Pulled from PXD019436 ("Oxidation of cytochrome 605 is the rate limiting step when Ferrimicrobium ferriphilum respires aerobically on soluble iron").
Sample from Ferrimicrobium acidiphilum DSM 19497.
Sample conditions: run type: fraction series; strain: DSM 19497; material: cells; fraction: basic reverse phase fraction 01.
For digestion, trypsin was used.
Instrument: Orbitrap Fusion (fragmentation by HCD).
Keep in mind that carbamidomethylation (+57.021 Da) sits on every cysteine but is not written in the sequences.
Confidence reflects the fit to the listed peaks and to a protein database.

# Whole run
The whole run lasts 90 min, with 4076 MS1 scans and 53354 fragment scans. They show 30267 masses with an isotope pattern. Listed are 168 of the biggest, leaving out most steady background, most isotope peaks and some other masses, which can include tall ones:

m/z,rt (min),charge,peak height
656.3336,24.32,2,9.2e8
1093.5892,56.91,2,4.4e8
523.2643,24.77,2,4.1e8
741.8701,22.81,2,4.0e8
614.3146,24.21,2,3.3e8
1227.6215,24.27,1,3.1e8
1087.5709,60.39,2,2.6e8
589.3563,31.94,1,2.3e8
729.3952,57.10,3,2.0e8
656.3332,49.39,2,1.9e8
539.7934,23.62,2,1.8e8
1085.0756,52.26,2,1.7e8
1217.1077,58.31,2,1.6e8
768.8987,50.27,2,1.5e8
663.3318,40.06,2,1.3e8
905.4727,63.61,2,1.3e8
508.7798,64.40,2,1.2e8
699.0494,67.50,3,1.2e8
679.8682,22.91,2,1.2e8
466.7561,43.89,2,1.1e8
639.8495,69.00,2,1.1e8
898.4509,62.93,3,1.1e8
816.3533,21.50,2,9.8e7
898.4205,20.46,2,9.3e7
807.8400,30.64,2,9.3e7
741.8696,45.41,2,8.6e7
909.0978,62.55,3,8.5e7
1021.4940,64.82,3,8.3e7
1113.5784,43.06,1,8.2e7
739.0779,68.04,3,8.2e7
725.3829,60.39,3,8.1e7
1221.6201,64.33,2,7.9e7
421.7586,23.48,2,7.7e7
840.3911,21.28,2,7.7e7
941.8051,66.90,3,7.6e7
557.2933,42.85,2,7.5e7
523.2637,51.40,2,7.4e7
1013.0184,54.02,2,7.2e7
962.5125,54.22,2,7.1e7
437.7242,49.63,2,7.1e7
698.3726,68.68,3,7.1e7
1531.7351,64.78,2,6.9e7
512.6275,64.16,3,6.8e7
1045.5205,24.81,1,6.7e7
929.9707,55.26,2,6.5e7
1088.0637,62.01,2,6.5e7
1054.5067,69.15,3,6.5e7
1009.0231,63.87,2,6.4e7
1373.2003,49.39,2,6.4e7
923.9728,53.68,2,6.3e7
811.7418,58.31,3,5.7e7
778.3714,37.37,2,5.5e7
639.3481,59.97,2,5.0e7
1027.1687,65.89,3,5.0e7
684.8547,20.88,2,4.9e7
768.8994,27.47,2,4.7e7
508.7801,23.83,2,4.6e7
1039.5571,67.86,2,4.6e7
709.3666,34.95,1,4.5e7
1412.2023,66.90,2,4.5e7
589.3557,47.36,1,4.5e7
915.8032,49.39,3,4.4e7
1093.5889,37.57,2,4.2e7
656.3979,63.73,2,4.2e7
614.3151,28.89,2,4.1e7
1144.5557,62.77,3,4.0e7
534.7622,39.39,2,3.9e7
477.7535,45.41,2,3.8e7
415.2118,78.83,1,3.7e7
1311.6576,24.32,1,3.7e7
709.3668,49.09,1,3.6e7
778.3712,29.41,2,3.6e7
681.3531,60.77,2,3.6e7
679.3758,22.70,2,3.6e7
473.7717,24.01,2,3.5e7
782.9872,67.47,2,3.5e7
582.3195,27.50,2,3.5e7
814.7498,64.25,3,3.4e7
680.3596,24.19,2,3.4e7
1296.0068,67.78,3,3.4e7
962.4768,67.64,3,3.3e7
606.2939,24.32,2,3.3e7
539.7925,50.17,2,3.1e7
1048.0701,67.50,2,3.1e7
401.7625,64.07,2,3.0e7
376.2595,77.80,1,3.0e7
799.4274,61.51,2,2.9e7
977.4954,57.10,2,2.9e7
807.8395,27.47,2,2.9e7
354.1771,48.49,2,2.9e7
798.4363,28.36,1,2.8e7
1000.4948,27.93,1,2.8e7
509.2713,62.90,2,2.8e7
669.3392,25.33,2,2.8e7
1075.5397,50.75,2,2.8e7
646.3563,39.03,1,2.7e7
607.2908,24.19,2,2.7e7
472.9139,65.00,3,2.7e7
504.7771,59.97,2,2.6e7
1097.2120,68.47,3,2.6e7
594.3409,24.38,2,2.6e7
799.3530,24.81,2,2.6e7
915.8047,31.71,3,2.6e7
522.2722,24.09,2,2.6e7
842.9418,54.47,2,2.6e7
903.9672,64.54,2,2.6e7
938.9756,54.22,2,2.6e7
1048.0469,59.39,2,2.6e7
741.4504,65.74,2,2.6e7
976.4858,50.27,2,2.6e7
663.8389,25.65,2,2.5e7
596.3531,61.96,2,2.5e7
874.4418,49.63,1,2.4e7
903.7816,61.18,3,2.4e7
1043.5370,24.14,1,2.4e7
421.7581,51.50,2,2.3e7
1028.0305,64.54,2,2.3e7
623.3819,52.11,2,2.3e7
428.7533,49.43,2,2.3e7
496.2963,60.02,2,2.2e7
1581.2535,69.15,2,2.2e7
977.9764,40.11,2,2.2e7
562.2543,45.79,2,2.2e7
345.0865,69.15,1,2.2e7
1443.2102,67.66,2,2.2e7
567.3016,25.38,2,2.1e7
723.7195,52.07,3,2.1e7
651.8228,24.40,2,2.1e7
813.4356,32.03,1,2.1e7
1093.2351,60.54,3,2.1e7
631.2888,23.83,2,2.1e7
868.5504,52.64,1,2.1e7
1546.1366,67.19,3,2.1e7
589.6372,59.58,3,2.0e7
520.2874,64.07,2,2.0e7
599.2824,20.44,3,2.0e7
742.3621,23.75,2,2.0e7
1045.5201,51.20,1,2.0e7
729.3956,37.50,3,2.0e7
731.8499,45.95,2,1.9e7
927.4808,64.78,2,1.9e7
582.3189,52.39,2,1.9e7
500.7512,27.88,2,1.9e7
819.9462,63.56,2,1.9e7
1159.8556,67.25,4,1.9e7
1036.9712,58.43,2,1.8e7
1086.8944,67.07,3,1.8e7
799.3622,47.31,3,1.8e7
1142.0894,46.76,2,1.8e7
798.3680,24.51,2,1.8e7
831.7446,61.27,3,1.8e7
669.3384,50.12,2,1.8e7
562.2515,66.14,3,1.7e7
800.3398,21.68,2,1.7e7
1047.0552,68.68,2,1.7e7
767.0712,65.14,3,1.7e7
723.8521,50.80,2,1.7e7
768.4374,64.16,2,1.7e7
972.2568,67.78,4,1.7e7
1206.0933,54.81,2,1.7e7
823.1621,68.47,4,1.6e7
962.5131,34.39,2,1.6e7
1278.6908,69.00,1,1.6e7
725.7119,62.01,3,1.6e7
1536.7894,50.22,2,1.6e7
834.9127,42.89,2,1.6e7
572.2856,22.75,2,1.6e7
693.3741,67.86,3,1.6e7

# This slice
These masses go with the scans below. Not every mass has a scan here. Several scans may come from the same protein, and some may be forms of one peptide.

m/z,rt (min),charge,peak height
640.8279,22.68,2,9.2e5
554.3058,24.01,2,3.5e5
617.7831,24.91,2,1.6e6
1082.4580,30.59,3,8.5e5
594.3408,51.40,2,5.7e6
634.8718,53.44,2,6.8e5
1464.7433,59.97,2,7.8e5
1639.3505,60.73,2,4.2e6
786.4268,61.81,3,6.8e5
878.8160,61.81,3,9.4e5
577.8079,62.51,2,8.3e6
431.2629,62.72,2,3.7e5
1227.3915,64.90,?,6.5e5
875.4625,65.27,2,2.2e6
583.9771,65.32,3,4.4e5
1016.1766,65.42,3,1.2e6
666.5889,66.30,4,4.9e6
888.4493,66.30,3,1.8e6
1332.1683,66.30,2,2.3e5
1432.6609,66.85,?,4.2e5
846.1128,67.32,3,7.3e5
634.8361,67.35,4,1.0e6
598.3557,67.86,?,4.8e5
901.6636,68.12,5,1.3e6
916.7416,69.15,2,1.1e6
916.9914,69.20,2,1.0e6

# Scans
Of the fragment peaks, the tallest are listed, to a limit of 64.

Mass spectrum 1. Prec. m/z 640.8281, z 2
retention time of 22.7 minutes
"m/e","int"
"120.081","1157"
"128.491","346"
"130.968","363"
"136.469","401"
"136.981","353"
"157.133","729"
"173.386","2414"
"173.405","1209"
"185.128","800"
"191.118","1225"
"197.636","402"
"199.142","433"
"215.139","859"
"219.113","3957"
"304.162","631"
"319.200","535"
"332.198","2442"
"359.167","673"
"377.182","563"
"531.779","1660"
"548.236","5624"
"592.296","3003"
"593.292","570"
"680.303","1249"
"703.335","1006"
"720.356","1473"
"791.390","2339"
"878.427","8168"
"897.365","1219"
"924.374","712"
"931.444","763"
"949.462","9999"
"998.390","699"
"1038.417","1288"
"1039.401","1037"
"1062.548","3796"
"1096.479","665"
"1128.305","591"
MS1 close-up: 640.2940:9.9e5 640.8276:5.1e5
Top hit: FAIASAQGTDTAK (confidence 99%)
Fragment matches: 120.081 imm F, 157.133 internal AI-CO, 185.128 internal AI, 191.118 a2, 219.113 b2, 319.200 y3, 332.198 b3, 531.779 y11++, 592.296 y6, 703.335 y7-NH3, 720.356 y7, 791.390 y8, 878.427 y9, 931.444 y10-H2O, 949.462 y10, 1062.548 y11

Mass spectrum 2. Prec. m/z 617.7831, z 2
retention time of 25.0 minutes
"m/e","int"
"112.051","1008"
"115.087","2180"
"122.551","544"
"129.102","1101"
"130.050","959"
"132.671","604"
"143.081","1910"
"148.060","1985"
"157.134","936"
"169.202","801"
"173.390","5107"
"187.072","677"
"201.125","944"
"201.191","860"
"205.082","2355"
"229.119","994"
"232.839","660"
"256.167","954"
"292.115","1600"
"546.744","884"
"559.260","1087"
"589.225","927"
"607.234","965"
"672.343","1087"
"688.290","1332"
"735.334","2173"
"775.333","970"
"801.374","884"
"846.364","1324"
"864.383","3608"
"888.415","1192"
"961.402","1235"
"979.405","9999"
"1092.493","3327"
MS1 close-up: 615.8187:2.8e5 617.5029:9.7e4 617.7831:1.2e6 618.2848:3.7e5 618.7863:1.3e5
Top hit: AAIDEKWESGE (confidence 99%)
Fragment matches: 115.087 a2, 130.050 y1-H2O, 143.081 b2, 148.060 y1, 187.072 y2-H2O, 201.125 internal ID-CO, 205.082 y2, 229.119 internal ID, 256.167 b3, 292.115 y3, 546.744 y9++, 589.225 y5-H2O, 607.234 y5, 735.334 y6, 846.364 y7-H2O, 864.383 y7, 961.402 y8-H2O, 979.405 y8, 1092.493 y9

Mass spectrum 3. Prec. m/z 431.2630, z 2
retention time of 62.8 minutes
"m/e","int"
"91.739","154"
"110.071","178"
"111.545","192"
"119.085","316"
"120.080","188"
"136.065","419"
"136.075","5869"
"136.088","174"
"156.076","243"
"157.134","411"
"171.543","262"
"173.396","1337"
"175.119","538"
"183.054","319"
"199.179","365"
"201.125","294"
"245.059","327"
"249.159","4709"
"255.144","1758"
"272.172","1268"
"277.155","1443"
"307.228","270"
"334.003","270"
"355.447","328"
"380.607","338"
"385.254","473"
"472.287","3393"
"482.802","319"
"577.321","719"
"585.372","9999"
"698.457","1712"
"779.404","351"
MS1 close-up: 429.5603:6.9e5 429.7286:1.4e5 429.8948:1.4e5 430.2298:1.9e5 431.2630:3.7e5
Top hit: YLLSLPR (confidence 99%)
Fragment matches: 136.075 imm Y, 175.119 y1, 201.125 internal LS, 249.159 a2, 255.144 y2-NH3, 272.172 y2, 277.155 b2, 385.254 y3, 472.287 y4, 585.372 y5, 698.457 y6

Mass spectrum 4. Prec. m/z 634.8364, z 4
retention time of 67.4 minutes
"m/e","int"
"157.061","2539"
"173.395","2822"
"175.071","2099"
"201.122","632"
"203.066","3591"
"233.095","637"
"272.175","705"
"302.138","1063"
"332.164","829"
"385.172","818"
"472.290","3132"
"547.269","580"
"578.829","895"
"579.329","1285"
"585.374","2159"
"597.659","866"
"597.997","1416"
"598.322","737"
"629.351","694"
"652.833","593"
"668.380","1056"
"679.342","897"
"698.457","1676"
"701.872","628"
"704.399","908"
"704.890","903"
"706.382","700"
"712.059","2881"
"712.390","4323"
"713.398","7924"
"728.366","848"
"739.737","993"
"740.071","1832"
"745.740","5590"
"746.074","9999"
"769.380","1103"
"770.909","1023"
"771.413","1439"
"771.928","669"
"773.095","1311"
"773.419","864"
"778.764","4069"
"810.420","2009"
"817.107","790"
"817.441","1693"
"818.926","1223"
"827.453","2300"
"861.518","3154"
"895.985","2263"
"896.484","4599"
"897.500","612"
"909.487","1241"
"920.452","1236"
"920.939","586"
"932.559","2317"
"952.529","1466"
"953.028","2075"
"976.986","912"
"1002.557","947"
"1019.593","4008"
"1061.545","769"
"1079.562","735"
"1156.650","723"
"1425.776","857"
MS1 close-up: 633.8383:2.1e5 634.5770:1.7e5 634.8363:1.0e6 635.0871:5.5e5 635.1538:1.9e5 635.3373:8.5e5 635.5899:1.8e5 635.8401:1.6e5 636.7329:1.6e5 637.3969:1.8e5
Relative to scan 3, the neutral mass is about 1674.81 Da heavier. The peaks in common include that scan's y2, y4, y5 and y6.
Top hit: SDVTMVLHLDPATHSAYLLSLPR (confidence 99%)
Fragment matches: 175.071 a2, 201.122 internal VT, 203.066 b2, 233.095 internal TM, 272.175 y2, 302.138 b3, 332.164 internal VTM, 385.172 b4-H2O, 472.290 y4, 547.269 b10-H2O++, 578.829 y10++, 579.329 y10++ iso1, 585.374 y5, 597.659 y16+++, 597.997 y16+++ iso1, 629.351 y11++, 668.380 y18+++, 698.457 y6, 704.399 y13-H2O++, 704.890 y13-NH3++, 712.059 y19+++, 712.390 y19+++ iso1, 713.398 y13++, 728.366 b7-H2O, 745.740 y20+++, 746.074 y20+++ iso1, 770.909 y14++, 771.413 y14++ iso1, 778.764 y21+++, 817.107 y22+++, 817.441 y22+++ iso1, 827.453 y15++, 861.518 y7, 895.985 y16++, 896.484 y16++ iso1, 932.559 y8, 952.529 y17++, 953.028 y17++ iso1, 1002.557 y9-NH3, 1019.593 y9, 1156.650 y10, 1425.776 y13

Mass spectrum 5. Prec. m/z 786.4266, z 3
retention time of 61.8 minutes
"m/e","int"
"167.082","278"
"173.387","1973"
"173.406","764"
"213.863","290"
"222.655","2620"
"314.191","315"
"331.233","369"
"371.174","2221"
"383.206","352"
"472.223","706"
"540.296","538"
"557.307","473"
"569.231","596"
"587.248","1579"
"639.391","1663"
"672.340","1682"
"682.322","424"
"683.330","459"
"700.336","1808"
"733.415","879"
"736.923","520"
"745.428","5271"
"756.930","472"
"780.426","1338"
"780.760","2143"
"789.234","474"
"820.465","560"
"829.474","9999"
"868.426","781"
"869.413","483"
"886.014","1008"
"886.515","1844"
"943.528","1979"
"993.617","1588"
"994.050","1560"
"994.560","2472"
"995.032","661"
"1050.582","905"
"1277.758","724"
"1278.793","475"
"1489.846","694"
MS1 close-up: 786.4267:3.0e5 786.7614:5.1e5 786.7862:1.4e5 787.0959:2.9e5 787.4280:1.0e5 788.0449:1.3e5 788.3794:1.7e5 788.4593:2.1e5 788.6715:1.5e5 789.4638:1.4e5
Top hit: CPLTDLPAPN[Deamidated]GQVPQRPALAIK (confidence 90%)
Fragment matches: 331.233 y3, 371.174 b3, 472.223 b4, 569.231 b5-H2O, 587.248 b5, 639.391 y12++, 672.340 a6, 682.322 b6-H2O, 700.336 b6, 736.923 y14-NH3++, 745.428 y14++, 780.426 p-H2O+++, 780.760 p-H2O+++ iso1, 829.474 y16++, 868.426 b8, 886.014 y17++, 886.515 y17++ iso1, 943.528 y18++, 993.617 y9, 994.050 y19++, 994.560 y19++ iso1, 1050.582 y20++, 1277.758 y12, 1489.846 y14

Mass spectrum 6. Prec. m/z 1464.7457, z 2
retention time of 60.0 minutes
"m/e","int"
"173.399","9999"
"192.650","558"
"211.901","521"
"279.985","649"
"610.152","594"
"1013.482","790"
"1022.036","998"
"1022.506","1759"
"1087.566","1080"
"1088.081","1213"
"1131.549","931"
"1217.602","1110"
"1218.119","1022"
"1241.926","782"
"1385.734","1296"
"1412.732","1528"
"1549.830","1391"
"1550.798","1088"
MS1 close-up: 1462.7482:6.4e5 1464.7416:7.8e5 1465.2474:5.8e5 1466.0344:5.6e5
Top hit: none found

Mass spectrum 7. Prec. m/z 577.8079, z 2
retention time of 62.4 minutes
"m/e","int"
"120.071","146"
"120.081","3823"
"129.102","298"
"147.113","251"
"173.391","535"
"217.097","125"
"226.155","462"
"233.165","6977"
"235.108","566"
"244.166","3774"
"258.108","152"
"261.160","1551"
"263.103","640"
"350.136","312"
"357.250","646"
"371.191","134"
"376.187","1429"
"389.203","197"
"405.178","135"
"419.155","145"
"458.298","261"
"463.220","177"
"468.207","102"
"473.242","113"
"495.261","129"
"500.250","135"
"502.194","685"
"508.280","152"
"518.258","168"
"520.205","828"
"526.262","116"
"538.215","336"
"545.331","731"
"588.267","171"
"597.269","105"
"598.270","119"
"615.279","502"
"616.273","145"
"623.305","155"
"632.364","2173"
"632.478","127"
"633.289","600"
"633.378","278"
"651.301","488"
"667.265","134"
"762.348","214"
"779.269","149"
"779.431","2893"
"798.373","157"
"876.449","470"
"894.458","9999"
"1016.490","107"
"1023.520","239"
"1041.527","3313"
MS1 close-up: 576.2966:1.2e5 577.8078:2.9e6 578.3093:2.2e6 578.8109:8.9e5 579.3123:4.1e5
Top hit: LFDFSSTLPK (confidence 99%)
Fragment matches: 120.081 imm F, 129.102 y1-H2O, 147.113 y1, 217.097 internal FS-H2O, 226.155 y2-H2O, 233.165 a2, 235.108 internal FS, 244.166 y2, 261.160 b2, 263.103 internal FD, 350.136 internal DFS, 357.250 y3, 376.187 b3, 389.203 internal SSTL, 458.298 y4, 545.331 y5, 632.364 y6, 779.431 y7, 798.373 b7, 876.449 y8-H2O, 894.458 y8, 1023.520 y9-H2O, 1041.527 y9

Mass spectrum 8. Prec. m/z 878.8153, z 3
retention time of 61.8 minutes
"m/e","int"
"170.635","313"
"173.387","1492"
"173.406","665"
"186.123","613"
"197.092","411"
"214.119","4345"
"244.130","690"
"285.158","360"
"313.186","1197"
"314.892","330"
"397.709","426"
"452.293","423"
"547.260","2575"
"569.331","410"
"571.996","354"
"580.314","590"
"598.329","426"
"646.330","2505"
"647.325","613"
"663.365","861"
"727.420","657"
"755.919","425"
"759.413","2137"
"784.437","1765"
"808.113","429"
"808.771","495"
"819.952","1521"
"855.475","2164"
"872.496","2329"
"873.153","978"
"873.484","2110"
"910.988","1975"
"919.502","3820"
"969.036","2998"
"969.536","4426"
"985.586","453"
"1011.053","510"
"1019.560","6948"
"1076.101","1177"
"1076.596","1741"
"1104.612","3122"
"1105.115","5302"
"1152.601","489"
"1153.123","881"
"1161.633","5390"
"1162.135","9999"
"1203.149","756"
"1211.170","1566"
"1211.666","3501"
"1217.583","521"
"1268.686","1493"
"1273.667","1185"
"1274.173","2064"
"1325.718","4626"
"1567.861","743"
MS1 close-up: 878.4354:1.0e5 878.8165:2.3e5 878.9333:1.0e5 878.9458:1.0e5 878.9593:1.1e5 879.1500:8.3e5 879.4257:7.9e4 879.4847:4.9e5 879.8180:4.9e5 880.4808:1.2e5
Top hit: VNVNGLTVQAAGGKPENILLVGNNSR (confidence 99%)
Fragment matches: 186.123 a2, 197.092 b2-NH3, 214.119 b2, 285.158 internal NGL, 313.186 b3, 547.260 y5, 580.314 b6-NH3, 646.330 y6, 663.365 y12++, 755.919 y14++, 759.413 y7, 784.437 y15++, 819.952 y16++, 855.475 y17++, 872.496 y8, 910.988 y18-NH3++, 919.502 y18++, 969.036 y19++, 969.536 y19++ iso1, 985.586 y9, 1011.053 y20-NH3++, 1019.560 y20++, 1076.101 y21++, 1076.596 y21++ iso1, 1104.612 y22++, 1105.115 y22++ iso1, 1153.123 y23-NH3++, 1161.633 y23++, 1162.135 y23++ iso1, 1211.170 y24++, 1211.666 y24++ iso1, 1325.718 y12, 1567.861 y15

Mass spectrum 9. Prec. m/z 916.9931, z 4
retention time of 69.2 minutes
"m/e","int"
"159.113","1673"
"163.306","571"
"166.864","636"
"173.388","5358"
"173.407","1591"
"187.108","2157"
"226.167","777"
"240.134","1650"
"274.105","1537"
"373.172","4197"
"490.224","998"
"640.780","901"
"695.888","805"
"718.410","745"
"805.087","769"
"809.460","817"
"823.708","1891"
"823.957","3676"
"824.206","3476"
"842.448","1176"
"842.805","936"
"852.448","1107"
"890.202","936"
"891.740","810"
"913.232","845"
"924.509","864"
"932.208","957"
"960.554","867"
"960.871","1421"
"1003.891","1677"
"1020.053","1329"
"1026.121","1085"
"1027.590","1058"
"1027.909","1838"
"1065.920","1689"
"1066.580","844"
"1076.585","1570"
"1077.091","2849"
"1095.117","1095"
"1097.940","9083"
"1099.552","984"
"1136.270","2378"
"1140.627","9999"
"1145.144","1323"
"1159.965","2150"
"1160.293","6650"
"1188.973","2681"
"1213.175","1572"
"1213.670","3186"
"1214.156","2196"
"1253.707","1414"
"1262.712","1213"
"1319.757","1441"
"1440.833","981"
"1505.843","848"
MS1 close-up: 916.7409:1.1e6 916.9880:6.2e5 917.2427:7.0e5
Top hit: VSADPDAELEIVHVDLLTGSVLHLPVIEIVGEER picked at isotope +1 (confidence 90%)
Fragment matches: 159.113 a2, 187.108 b2, 240.134 b3-H2O, 274.105 internal SAD, 373.172 b4, 490.224 y4, 695.888 y12++, 924.509 y17++, 960.554 y26+++, 1095.117 y20++, 1097.940 y30+++, 1136.270 y31+++, 1140.627 y10, 1159.965 y32+++, 1160.293 y32+++ iso1, 1188.973 y33+++, 1213.175 y22++, 1213.670 y22++ iso1, 1253.707 y11, 1262.712 y23++

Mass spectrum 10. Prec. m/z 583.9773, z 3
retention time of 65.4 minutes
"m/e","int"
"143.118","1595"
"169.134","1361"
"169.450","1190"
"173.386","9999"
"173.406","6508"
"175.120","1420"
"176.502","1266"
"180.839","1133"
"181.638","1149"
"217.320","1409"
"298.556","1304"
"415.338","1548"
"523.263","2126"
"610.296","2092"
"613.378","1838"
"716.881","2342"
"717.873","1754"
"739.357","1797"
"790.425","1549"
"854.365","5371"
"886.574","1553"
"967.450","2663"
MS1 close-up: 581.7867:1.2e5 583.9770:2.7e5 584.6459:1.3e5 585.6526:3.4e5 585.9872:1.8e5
Top hit: GIFPVIGVIDESGYQR (confidence 90%)
Fragment matches: 143.118 a2, 175.120 y1, 523.263 y4, 610.296 y5, 716.881 y13++, 854.365 y7, 967.450 y8

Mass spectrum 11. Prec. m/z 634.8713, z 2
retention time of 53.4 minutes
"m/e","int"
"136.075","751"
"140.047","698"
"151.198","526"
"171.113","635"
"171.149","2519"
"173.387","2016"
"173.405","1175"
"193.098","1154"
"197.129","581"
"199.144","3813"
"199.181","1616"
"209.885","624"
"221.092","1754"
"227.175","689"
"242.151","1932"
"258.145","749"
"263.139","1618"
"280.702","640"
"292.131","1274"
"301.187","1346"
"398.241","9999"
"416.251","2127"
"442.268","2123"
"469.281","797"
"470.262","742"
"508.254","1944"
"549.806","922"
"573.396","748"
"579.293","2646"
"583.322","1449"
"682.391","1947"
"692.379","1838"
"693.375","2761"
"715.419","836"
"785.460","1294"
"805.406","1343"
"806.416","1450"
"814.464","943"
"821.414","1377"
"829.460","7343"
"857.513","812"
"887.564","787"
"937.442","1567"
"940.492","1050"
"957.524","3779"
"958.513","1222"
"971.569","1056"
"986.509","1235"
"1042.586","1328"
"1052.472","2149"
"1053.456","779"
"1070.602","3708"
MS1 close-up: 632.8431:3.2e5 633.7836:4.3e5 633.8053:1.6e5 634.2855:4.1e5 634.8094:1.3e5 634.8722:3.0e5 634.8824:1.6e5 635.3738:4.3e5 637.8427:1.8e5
Top hit: VVIQFVNAPPGK (confidence 99%)
Fragment matches: 171.149 a2, 199.144 b2, 242.151 internal IQ, 301.187 y3, 398.241 y4, 469.281 y5, 583.322 y6, 682.391 y7, 829.460 y8, 940.492 y9-NH3, 957.524 y9, 1070.602 y10

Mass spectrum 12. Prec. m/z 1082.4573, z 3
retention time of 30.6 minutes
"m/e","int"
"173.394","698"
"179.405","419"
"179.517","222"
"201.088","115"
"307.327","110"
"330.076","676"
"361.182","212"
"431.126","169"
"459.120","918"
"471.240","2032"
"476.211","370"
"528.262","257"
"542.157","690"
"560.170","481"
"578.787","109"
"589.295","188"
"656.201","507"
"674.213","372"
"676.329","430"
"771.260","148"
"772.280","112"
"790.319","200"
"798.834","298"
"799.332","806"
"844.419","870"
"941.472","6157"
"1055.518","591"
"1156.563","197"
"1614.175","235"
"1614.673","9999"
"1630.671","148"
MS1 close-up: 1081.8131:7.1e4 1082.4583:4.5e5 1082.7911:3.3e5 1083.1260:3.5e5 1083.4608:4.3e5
Top hit: not identified

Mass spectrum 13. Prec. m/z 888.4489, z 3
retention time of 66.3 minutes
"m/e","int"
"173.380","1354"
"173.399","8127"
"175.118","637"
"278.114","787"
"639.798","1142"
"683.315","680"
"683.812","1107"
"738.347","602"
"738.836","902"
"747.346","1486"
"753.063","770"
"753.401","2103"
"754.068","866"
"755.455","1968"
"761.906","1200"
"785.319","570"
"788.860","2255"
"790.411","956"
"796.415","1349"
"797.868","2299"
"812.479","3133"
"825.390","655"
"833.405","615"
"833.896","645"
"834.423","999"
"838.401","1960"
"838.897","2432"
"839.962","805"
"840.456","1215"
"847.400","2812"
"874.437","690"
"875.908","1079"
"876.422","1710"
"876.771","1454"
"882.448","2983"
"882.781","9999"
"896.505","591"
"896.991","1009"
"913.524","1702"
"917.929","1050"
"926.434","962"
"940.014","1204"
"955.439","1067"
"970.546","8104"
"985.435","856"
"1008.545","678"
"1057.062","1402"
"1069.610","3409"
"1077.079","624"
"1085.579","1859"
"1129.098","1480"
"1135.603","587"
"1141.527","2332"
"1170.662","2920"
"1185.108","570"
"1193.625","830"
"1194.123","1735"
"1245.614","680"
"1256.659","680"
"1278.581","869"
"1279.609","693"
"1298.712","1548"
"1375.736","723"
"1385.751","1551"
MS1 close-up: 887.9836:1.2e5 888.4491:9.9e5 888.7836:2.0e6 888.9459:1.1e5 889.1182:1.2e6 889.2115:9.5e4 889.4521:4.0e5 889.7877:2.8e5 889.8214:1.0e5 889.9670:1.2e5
Top hit: YNESGPHSLGVHSQTVGTGPAWILR (confidence 99%)
Fragment matches: 175.118 y1, 278.114 b2, 639.798 b12++, 683.315 b13++, 683.812 b13++ iso1, 738.347 b14-H2O++, 738.836 b14-NH3++, 747.346 b14++, 753.063 y22+++, 753.401 y14-NH3++, 755.455 y6, 761.906 y14++, 785.319 b7, 788.860 b15-H2O++, 797.868 b15++, 812.479 y7, 838.401 b16-H2O++, 838.897 b16-NH3++, 839.962 y16++, 847.400 b16++, 875.908 b17++, 882.448 p-H2O+++, 882.781 p-NH3+++, 896.505 y17++, 913.524 y8, 917.929 b18-NH3++, 926.434 b18++, 940.014 y18++, 970.546 y9, 985.435 b9, 1008.545 y19++, 1057.062 y20++, 1069.610 y10, 1077.079 y21-NH3++, 1085.579 y21++, 1129.098 y22++, 1141.527 b11, 1170.662 y11, 1185.108 y23-NH3++, 1193.625 y23++, 1194.123 y23++ iso1, 1278.581 b12, 1298.712 y12, 1385.751 y13

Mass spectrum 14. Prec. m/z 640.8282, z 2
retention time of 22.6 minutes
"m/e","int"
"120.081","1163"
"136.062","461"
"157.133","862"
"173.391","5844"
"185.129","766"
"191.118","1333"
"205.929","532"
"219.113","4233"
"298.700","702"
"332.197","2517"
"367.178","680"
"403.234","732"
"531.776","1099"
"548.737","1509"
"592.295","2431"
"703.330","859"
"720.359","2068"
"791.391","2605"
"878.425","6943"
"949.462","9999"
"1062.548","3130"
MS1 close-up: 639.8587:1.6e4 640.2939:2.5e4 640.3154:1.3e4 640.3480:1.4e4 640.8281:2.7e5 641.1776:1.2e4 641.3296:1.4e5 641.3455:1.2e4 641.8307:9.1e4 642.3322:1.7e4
The same precursor as scan 1 and at about the same time. Recurring here: scan 1's b3, y6, y7, y8, y9, y10, y11 and y11++.
Top hit: FAIASAQGTDTAK (confidence 99%)
Fragment matches: 120.081 imm F, 157.133 internal AI-CO, 185.129 internal AI, 191.118 a2, 219.113 b2, 332.197 b3, 403.234 b4, 531.776 y11++, 592.295 y6, 703.330 y7-NH3, 720.359 y7, 791.391 y8, 878.425 y9, 949.462 y10, 1062.548 y11

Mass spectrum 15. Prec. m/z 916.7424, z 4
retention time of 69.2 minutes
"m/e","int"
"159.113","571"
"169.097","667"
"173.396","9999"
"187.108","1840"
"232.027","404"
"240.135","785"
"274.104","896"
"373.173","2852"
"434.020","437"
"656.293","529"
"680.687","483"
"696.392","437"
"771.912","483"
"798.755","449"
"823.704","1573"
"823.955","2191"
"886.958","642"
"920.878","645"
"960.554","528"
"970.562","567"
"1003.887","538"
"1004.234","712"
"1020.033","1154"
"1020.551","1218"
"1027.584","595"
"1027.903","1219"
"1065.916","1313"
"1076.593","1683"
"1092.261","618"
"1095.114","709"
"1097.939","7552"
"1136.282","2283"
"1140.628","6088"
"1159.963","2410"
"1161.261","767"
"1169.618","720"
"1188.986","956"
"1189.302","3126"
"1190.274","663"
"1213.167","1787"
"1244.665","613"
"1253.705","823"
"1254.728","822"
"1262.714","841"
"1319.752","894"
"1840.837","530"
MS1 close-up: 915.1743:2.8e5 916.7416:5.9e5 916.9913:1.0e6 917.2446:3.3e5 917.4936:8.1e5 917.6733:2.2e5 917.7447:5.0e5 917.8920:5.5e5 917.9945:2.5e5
Top hit: VSADPDAELEIVHVDLLTGSVLHLPVIEIVGEER (confidence 90%)
Fragment matches: 159.113 a2, 169.097 b2-H2O, 187.108 b2, 240.135 b3-H2O, 274.104 internal SAD, 373.173 b4, 656.293 b7, 960.554 y26+++, 1095.114 y20++, 1097.939 y30+++, 1136.282 y31+++, 1140.628 y10, 1159.963 y32+++, 1188.986 y33+++, 1213.167 y22++, 1253.705 y11, 1262.714 y23++

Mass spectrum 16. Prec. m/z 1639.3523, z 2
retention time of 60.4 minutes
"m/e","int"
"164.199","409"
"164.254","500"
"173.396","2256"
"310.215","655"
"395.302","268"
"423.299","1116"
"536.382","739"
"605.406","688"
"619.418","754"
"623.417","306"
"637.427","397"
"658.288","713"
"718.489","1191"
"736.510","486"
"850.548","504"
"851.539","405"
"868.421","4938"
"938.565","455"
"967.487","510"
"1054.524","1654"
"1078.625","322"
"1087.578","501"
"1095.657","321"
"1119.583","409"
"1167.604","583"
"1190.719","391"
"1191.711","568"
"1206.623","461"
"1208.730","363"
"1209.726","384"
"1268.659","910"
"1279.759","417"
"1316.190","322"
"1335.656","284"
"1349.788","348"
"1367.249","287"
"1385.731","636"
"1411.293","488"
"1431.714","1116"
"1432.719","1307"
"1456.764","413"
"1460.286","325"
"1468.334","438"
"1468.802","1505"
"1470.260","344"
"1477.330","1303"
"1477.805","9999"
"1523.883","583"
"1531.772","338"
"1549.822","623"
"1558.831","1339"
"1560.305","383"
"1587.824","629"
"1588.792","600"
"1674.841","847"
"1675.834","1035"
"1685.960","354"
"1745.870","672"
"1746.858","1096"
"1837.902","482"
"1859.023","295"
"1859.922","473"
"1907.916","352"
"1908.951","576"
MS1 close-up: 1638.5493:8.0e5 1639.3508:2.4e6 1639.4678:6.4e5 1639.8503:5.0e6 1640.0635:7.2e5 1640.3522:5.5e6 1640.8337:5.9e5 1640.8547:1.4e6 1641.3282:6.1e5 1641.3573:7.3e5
Top hit: unknown

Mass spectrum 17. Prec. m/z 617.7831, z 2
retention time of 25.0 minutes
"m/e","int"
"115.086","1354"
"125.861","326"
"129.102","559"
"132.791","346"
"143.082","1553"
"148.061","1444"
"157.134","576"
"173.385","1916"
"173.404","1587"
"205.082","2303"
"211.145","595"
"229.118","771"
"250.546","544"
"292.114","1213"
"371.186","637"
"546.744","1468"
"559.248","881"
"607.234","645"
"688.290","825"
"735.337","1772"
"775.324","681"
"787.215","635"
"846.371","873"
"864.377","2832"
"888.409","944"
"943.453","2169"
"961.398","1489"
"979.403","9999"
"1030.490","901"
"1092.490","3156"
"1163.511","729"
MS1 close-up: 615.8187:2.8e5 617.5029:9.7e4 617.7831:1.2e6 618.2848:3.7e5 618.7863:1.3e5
The same precursor as scan 2 and at about the same time. Recurring here: scan 2's y2, y3, y5, y6, y7, y8, y9 and y9++.
Top hit: AAIDEKWESGE (confidence 99%)
Fragment matches: 115.086 a2, 143.082 b2, 148.061 y1, 205.082 y2, 229.118 internal ID, 292.114 y3, 371.186 b4, 546.744 y9++, 559.248 internal DEKW, 607.234 y5, 735.337 y6, 846.371 y7-H2O, 864.377 y7, 943.453 b8, 961.398 y8-H2O, 979.403 y8, 1030.490 b9, 1092.490 y9, 1163.511 y10

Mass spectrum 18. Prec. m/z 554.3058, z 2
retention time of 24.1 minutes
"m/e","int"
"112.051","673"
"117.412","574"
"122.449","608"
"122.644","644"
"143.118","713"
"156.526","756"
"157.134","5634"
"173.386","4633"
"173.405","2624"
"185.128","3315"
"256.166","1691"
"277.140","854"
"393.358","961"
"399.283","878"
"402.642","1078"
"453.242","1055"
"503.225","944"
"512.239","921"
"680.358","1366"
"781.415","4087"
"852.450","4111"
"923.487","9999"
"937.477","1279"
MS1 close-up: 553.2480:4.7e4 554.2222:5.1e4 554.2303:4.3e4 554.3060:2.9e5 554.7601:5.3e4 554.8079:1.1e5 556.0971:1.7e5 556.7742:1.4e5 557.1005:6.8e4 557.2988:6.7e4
Top hit: AIAATFTTSPK (confidence 90%)
Fragment matches: 157.134 a2, 185.128 b2, 256.166 b3, 453.242 y9-H2O++, 680.358 y6, 781.415 y7, 852.450 y8, 923.487 y9

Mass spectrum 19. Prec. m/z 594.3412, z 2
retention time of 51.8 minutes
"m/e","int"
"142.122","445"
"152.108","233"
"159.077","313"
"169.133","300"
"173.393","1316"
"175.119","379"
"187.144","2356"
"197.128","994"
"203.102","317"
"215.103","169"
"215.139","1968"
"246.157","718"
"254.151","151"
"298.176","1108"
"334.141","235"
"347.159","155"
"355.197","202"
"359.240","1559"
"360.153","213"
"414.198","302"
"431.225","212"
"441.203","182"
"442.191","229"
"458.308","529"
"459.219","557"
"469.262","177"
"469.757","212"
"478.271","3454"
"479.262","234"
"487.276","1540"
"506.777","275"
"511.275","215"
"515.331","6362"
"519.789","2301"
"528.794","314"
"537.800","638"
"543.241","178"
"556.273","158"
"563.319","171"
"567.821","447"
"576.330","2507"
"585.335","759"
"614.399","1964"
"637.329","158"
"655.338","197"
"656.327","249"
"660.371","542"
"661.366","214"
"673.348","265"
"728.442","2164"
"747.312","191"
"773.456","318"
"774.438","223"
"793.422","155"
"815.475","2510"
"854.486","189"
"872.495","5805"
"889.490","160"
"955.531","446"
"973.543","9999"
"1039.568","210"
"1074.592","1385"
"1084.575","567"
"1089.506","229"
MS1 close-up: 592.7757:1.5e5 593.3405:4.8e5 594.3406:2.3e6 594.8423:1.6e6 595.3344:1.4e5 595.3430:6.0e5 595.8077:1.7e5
Top hit: LTTGSNVGVLAR (confidence 99%)
Fragment matches: 159.077 internal TG, 175.119 y1, 187.144 a2, 197.128 b2-H2O, 203.102 internal TT, 215.139 b2, 246.157 y2, 298.176 b3-H2O, 347.159 internal TTGS, 355.197 b4-H2O, 359.240 y3, 360.153 internal TGSN, 458.308 y4, 478.271 y10-H2O++, 487.276 y10++, 515.331 y5, 528.794 y11-H2O++, 537.800 y11++, 556.273 b6-H2O, 585.335 p-H2O++, 614.399 y6, 655.338 b7-H2O, 656.327 b7-NH3, 673.348 b7, 728.442 y7, 815.475 y8, 854.486 y9-H2O, 872.495 y9, 955.531 y10-H2O, 973.543 y10, 1074.592 y11

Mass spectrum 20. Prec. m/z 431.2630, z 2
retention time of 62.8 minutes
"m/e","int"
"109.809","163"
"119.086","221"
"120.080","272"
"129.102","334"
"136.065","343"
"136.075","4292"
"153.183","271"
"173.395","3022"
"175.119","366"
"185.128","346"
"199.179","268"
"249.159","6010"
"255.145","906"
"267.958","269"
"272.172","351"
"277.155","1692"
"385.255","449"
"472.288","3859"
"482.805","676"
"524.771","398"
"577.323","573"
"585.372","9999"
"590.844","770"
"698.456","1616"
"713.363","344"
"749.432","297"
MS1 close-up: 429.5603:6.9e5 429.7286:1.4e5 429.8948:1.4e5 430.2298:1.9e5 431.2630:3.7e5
The same precursor as scan 3 and at about the same time. Shared peaks include that scan's b2, y1, y2, y3, y4, y5 and y6.
Top hit: YLLSLPR (confidence 99%)
Fragment matches: 136.075 imm Y, 175.119 y1, 249.159 a2, 255.145 y2-NH3, 272.172 y2, 277.155 b2, 385.255 y3, 472.288 y4, 585.372 y5, 698.456 y6

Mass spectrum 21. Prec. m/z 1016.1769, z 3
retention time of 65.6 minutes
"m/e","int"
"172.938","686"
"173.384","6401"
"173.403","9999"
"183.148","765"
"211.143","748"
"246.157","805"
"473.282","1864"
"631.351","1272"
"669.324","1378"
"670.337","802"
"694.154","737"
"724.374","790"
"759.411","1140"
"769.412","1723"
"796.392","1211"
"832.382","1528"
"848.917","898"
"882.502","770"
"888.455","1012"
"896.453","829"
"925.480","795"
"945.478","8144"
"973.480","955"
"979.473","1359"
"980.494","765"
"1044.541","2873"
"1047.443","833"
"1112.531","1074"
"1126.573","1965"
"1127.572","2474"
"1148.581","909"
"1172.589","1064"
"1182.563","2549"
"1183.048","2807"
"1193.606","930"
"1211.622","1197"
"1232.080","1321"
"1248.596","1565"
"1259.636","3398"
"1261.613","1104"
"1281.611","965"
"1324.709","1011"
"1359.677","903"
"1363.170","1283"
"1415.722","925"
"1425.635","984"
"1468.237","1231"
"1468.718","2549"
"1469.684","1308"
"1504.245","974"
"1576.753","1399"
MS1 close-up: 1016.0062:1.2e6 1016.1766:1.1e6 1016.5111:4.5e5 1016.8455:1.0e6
Top hit: TTIDPQIIDDVIFGCVSQVGEQSANIAR (confidence 99%)
Fragment matches: 246.157 y2, 473.282 y4, 631.351 y6, 759.411 y7, 769.412 b7, 882.502 b8, 888.455 y8, 945.478 y9, 980.494 b9-NH3, 1044.541 y10, 1112.531 b10, 1172.589 y11, 1193.606 b11-H2O, 1211.622 b11, 1259.636 y12, 1324.709 b12

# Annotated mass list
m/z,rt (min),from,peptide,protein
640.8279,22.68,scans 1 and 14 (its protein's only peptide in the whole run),FAIASAQGTDTAK,rpmC (rests on one peptide)
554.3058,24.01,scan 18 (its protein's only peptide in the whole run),AIAATFTTSPK,Uncharacterized protein (A0A0D8FTN6) (rests on one peptide)
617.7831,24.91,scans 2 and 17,AAIDEKWESGE,sufD
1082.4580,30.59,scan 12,unlabelled,-
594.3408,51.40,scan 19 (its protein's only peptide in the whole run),LTTGSNVGVLAR,nuoJ (rests on one peptide)
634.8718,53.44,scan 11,VVIQFVNAPPGK,yerB
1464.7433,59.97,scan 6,unlabelled,-
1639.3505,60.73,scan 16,unlabelled,-
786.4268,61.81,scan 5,CPLTDLPAPN[Deamidated]GQVPQRPALAIK,yerB
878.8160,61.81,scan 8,VNVNGLTVQAAGGKPENILLVGNNSR,yvhJ
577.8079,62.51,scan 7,LFDFSSTLPK,yerB
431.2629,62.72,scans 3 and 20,YLLSLPR,yvhJ
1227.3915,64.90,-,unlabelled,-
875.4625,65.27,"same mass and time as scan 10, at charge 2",GIFPVIGVIDESGYQR,prcB
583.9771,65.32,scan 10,GIFPVIGVIDESGYQR,prcB
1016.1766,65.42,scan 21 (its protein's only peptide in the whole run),TTIDPQIIDDVIFGCVSQVGEQSANIAR,pcaF1 (rests on one peptide)
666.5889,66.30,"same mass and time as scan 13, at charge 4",YNESGPHSLGVHSQTVGTGPAWILR,yerB
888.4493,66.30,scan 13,YNESGPHSLGVHSQTVGTGPAWILR,yerB
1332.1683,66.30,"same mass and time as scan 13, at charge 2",YNESGPHSLGVHSQTVGTGPAWILR,yerB
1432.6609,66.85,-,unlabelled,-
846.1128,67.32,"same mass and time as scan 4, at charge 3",SDVTMVLHLDPATHSAYLLSLPR,yvhJ
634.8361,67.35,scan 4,SDVTMVLHLDPATHSAYLLSLPR,yvhJ
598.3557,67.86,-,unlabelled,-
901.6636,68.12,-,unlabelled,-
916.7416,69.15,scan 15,VSADPDAELEIVHVDLLTGSVLHLPVIEIVGEER,sufD
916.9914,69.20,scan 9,VSADPDAELEIVHVDLLTGSVLHLPVIEIVGEER picked at isotope +1,sufD

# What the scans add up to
- Scans 2, 9, 15 and 17: 2 peptides of FeS cluster assembly protein SufD (sufD, A0A0D8FYZ7). These scans cover residues 156-189 and 389-399 of its 399 residues.
- Scans 3, 4, 8 and 20: 3 peptides of Putative transcriptional regulator YvhJ (yvhJ, A0A0D8FXJ1). These scans cover residues 53-78 and 106-128 of its 530 residues.
- Scans 5, 7, 11 and 13: 4 peptides of Putative lipoprotein YerB (yerB, A0A0D8FX20). These scans cover residues 78-99, 228-237 and 288-324 of its 376 residues.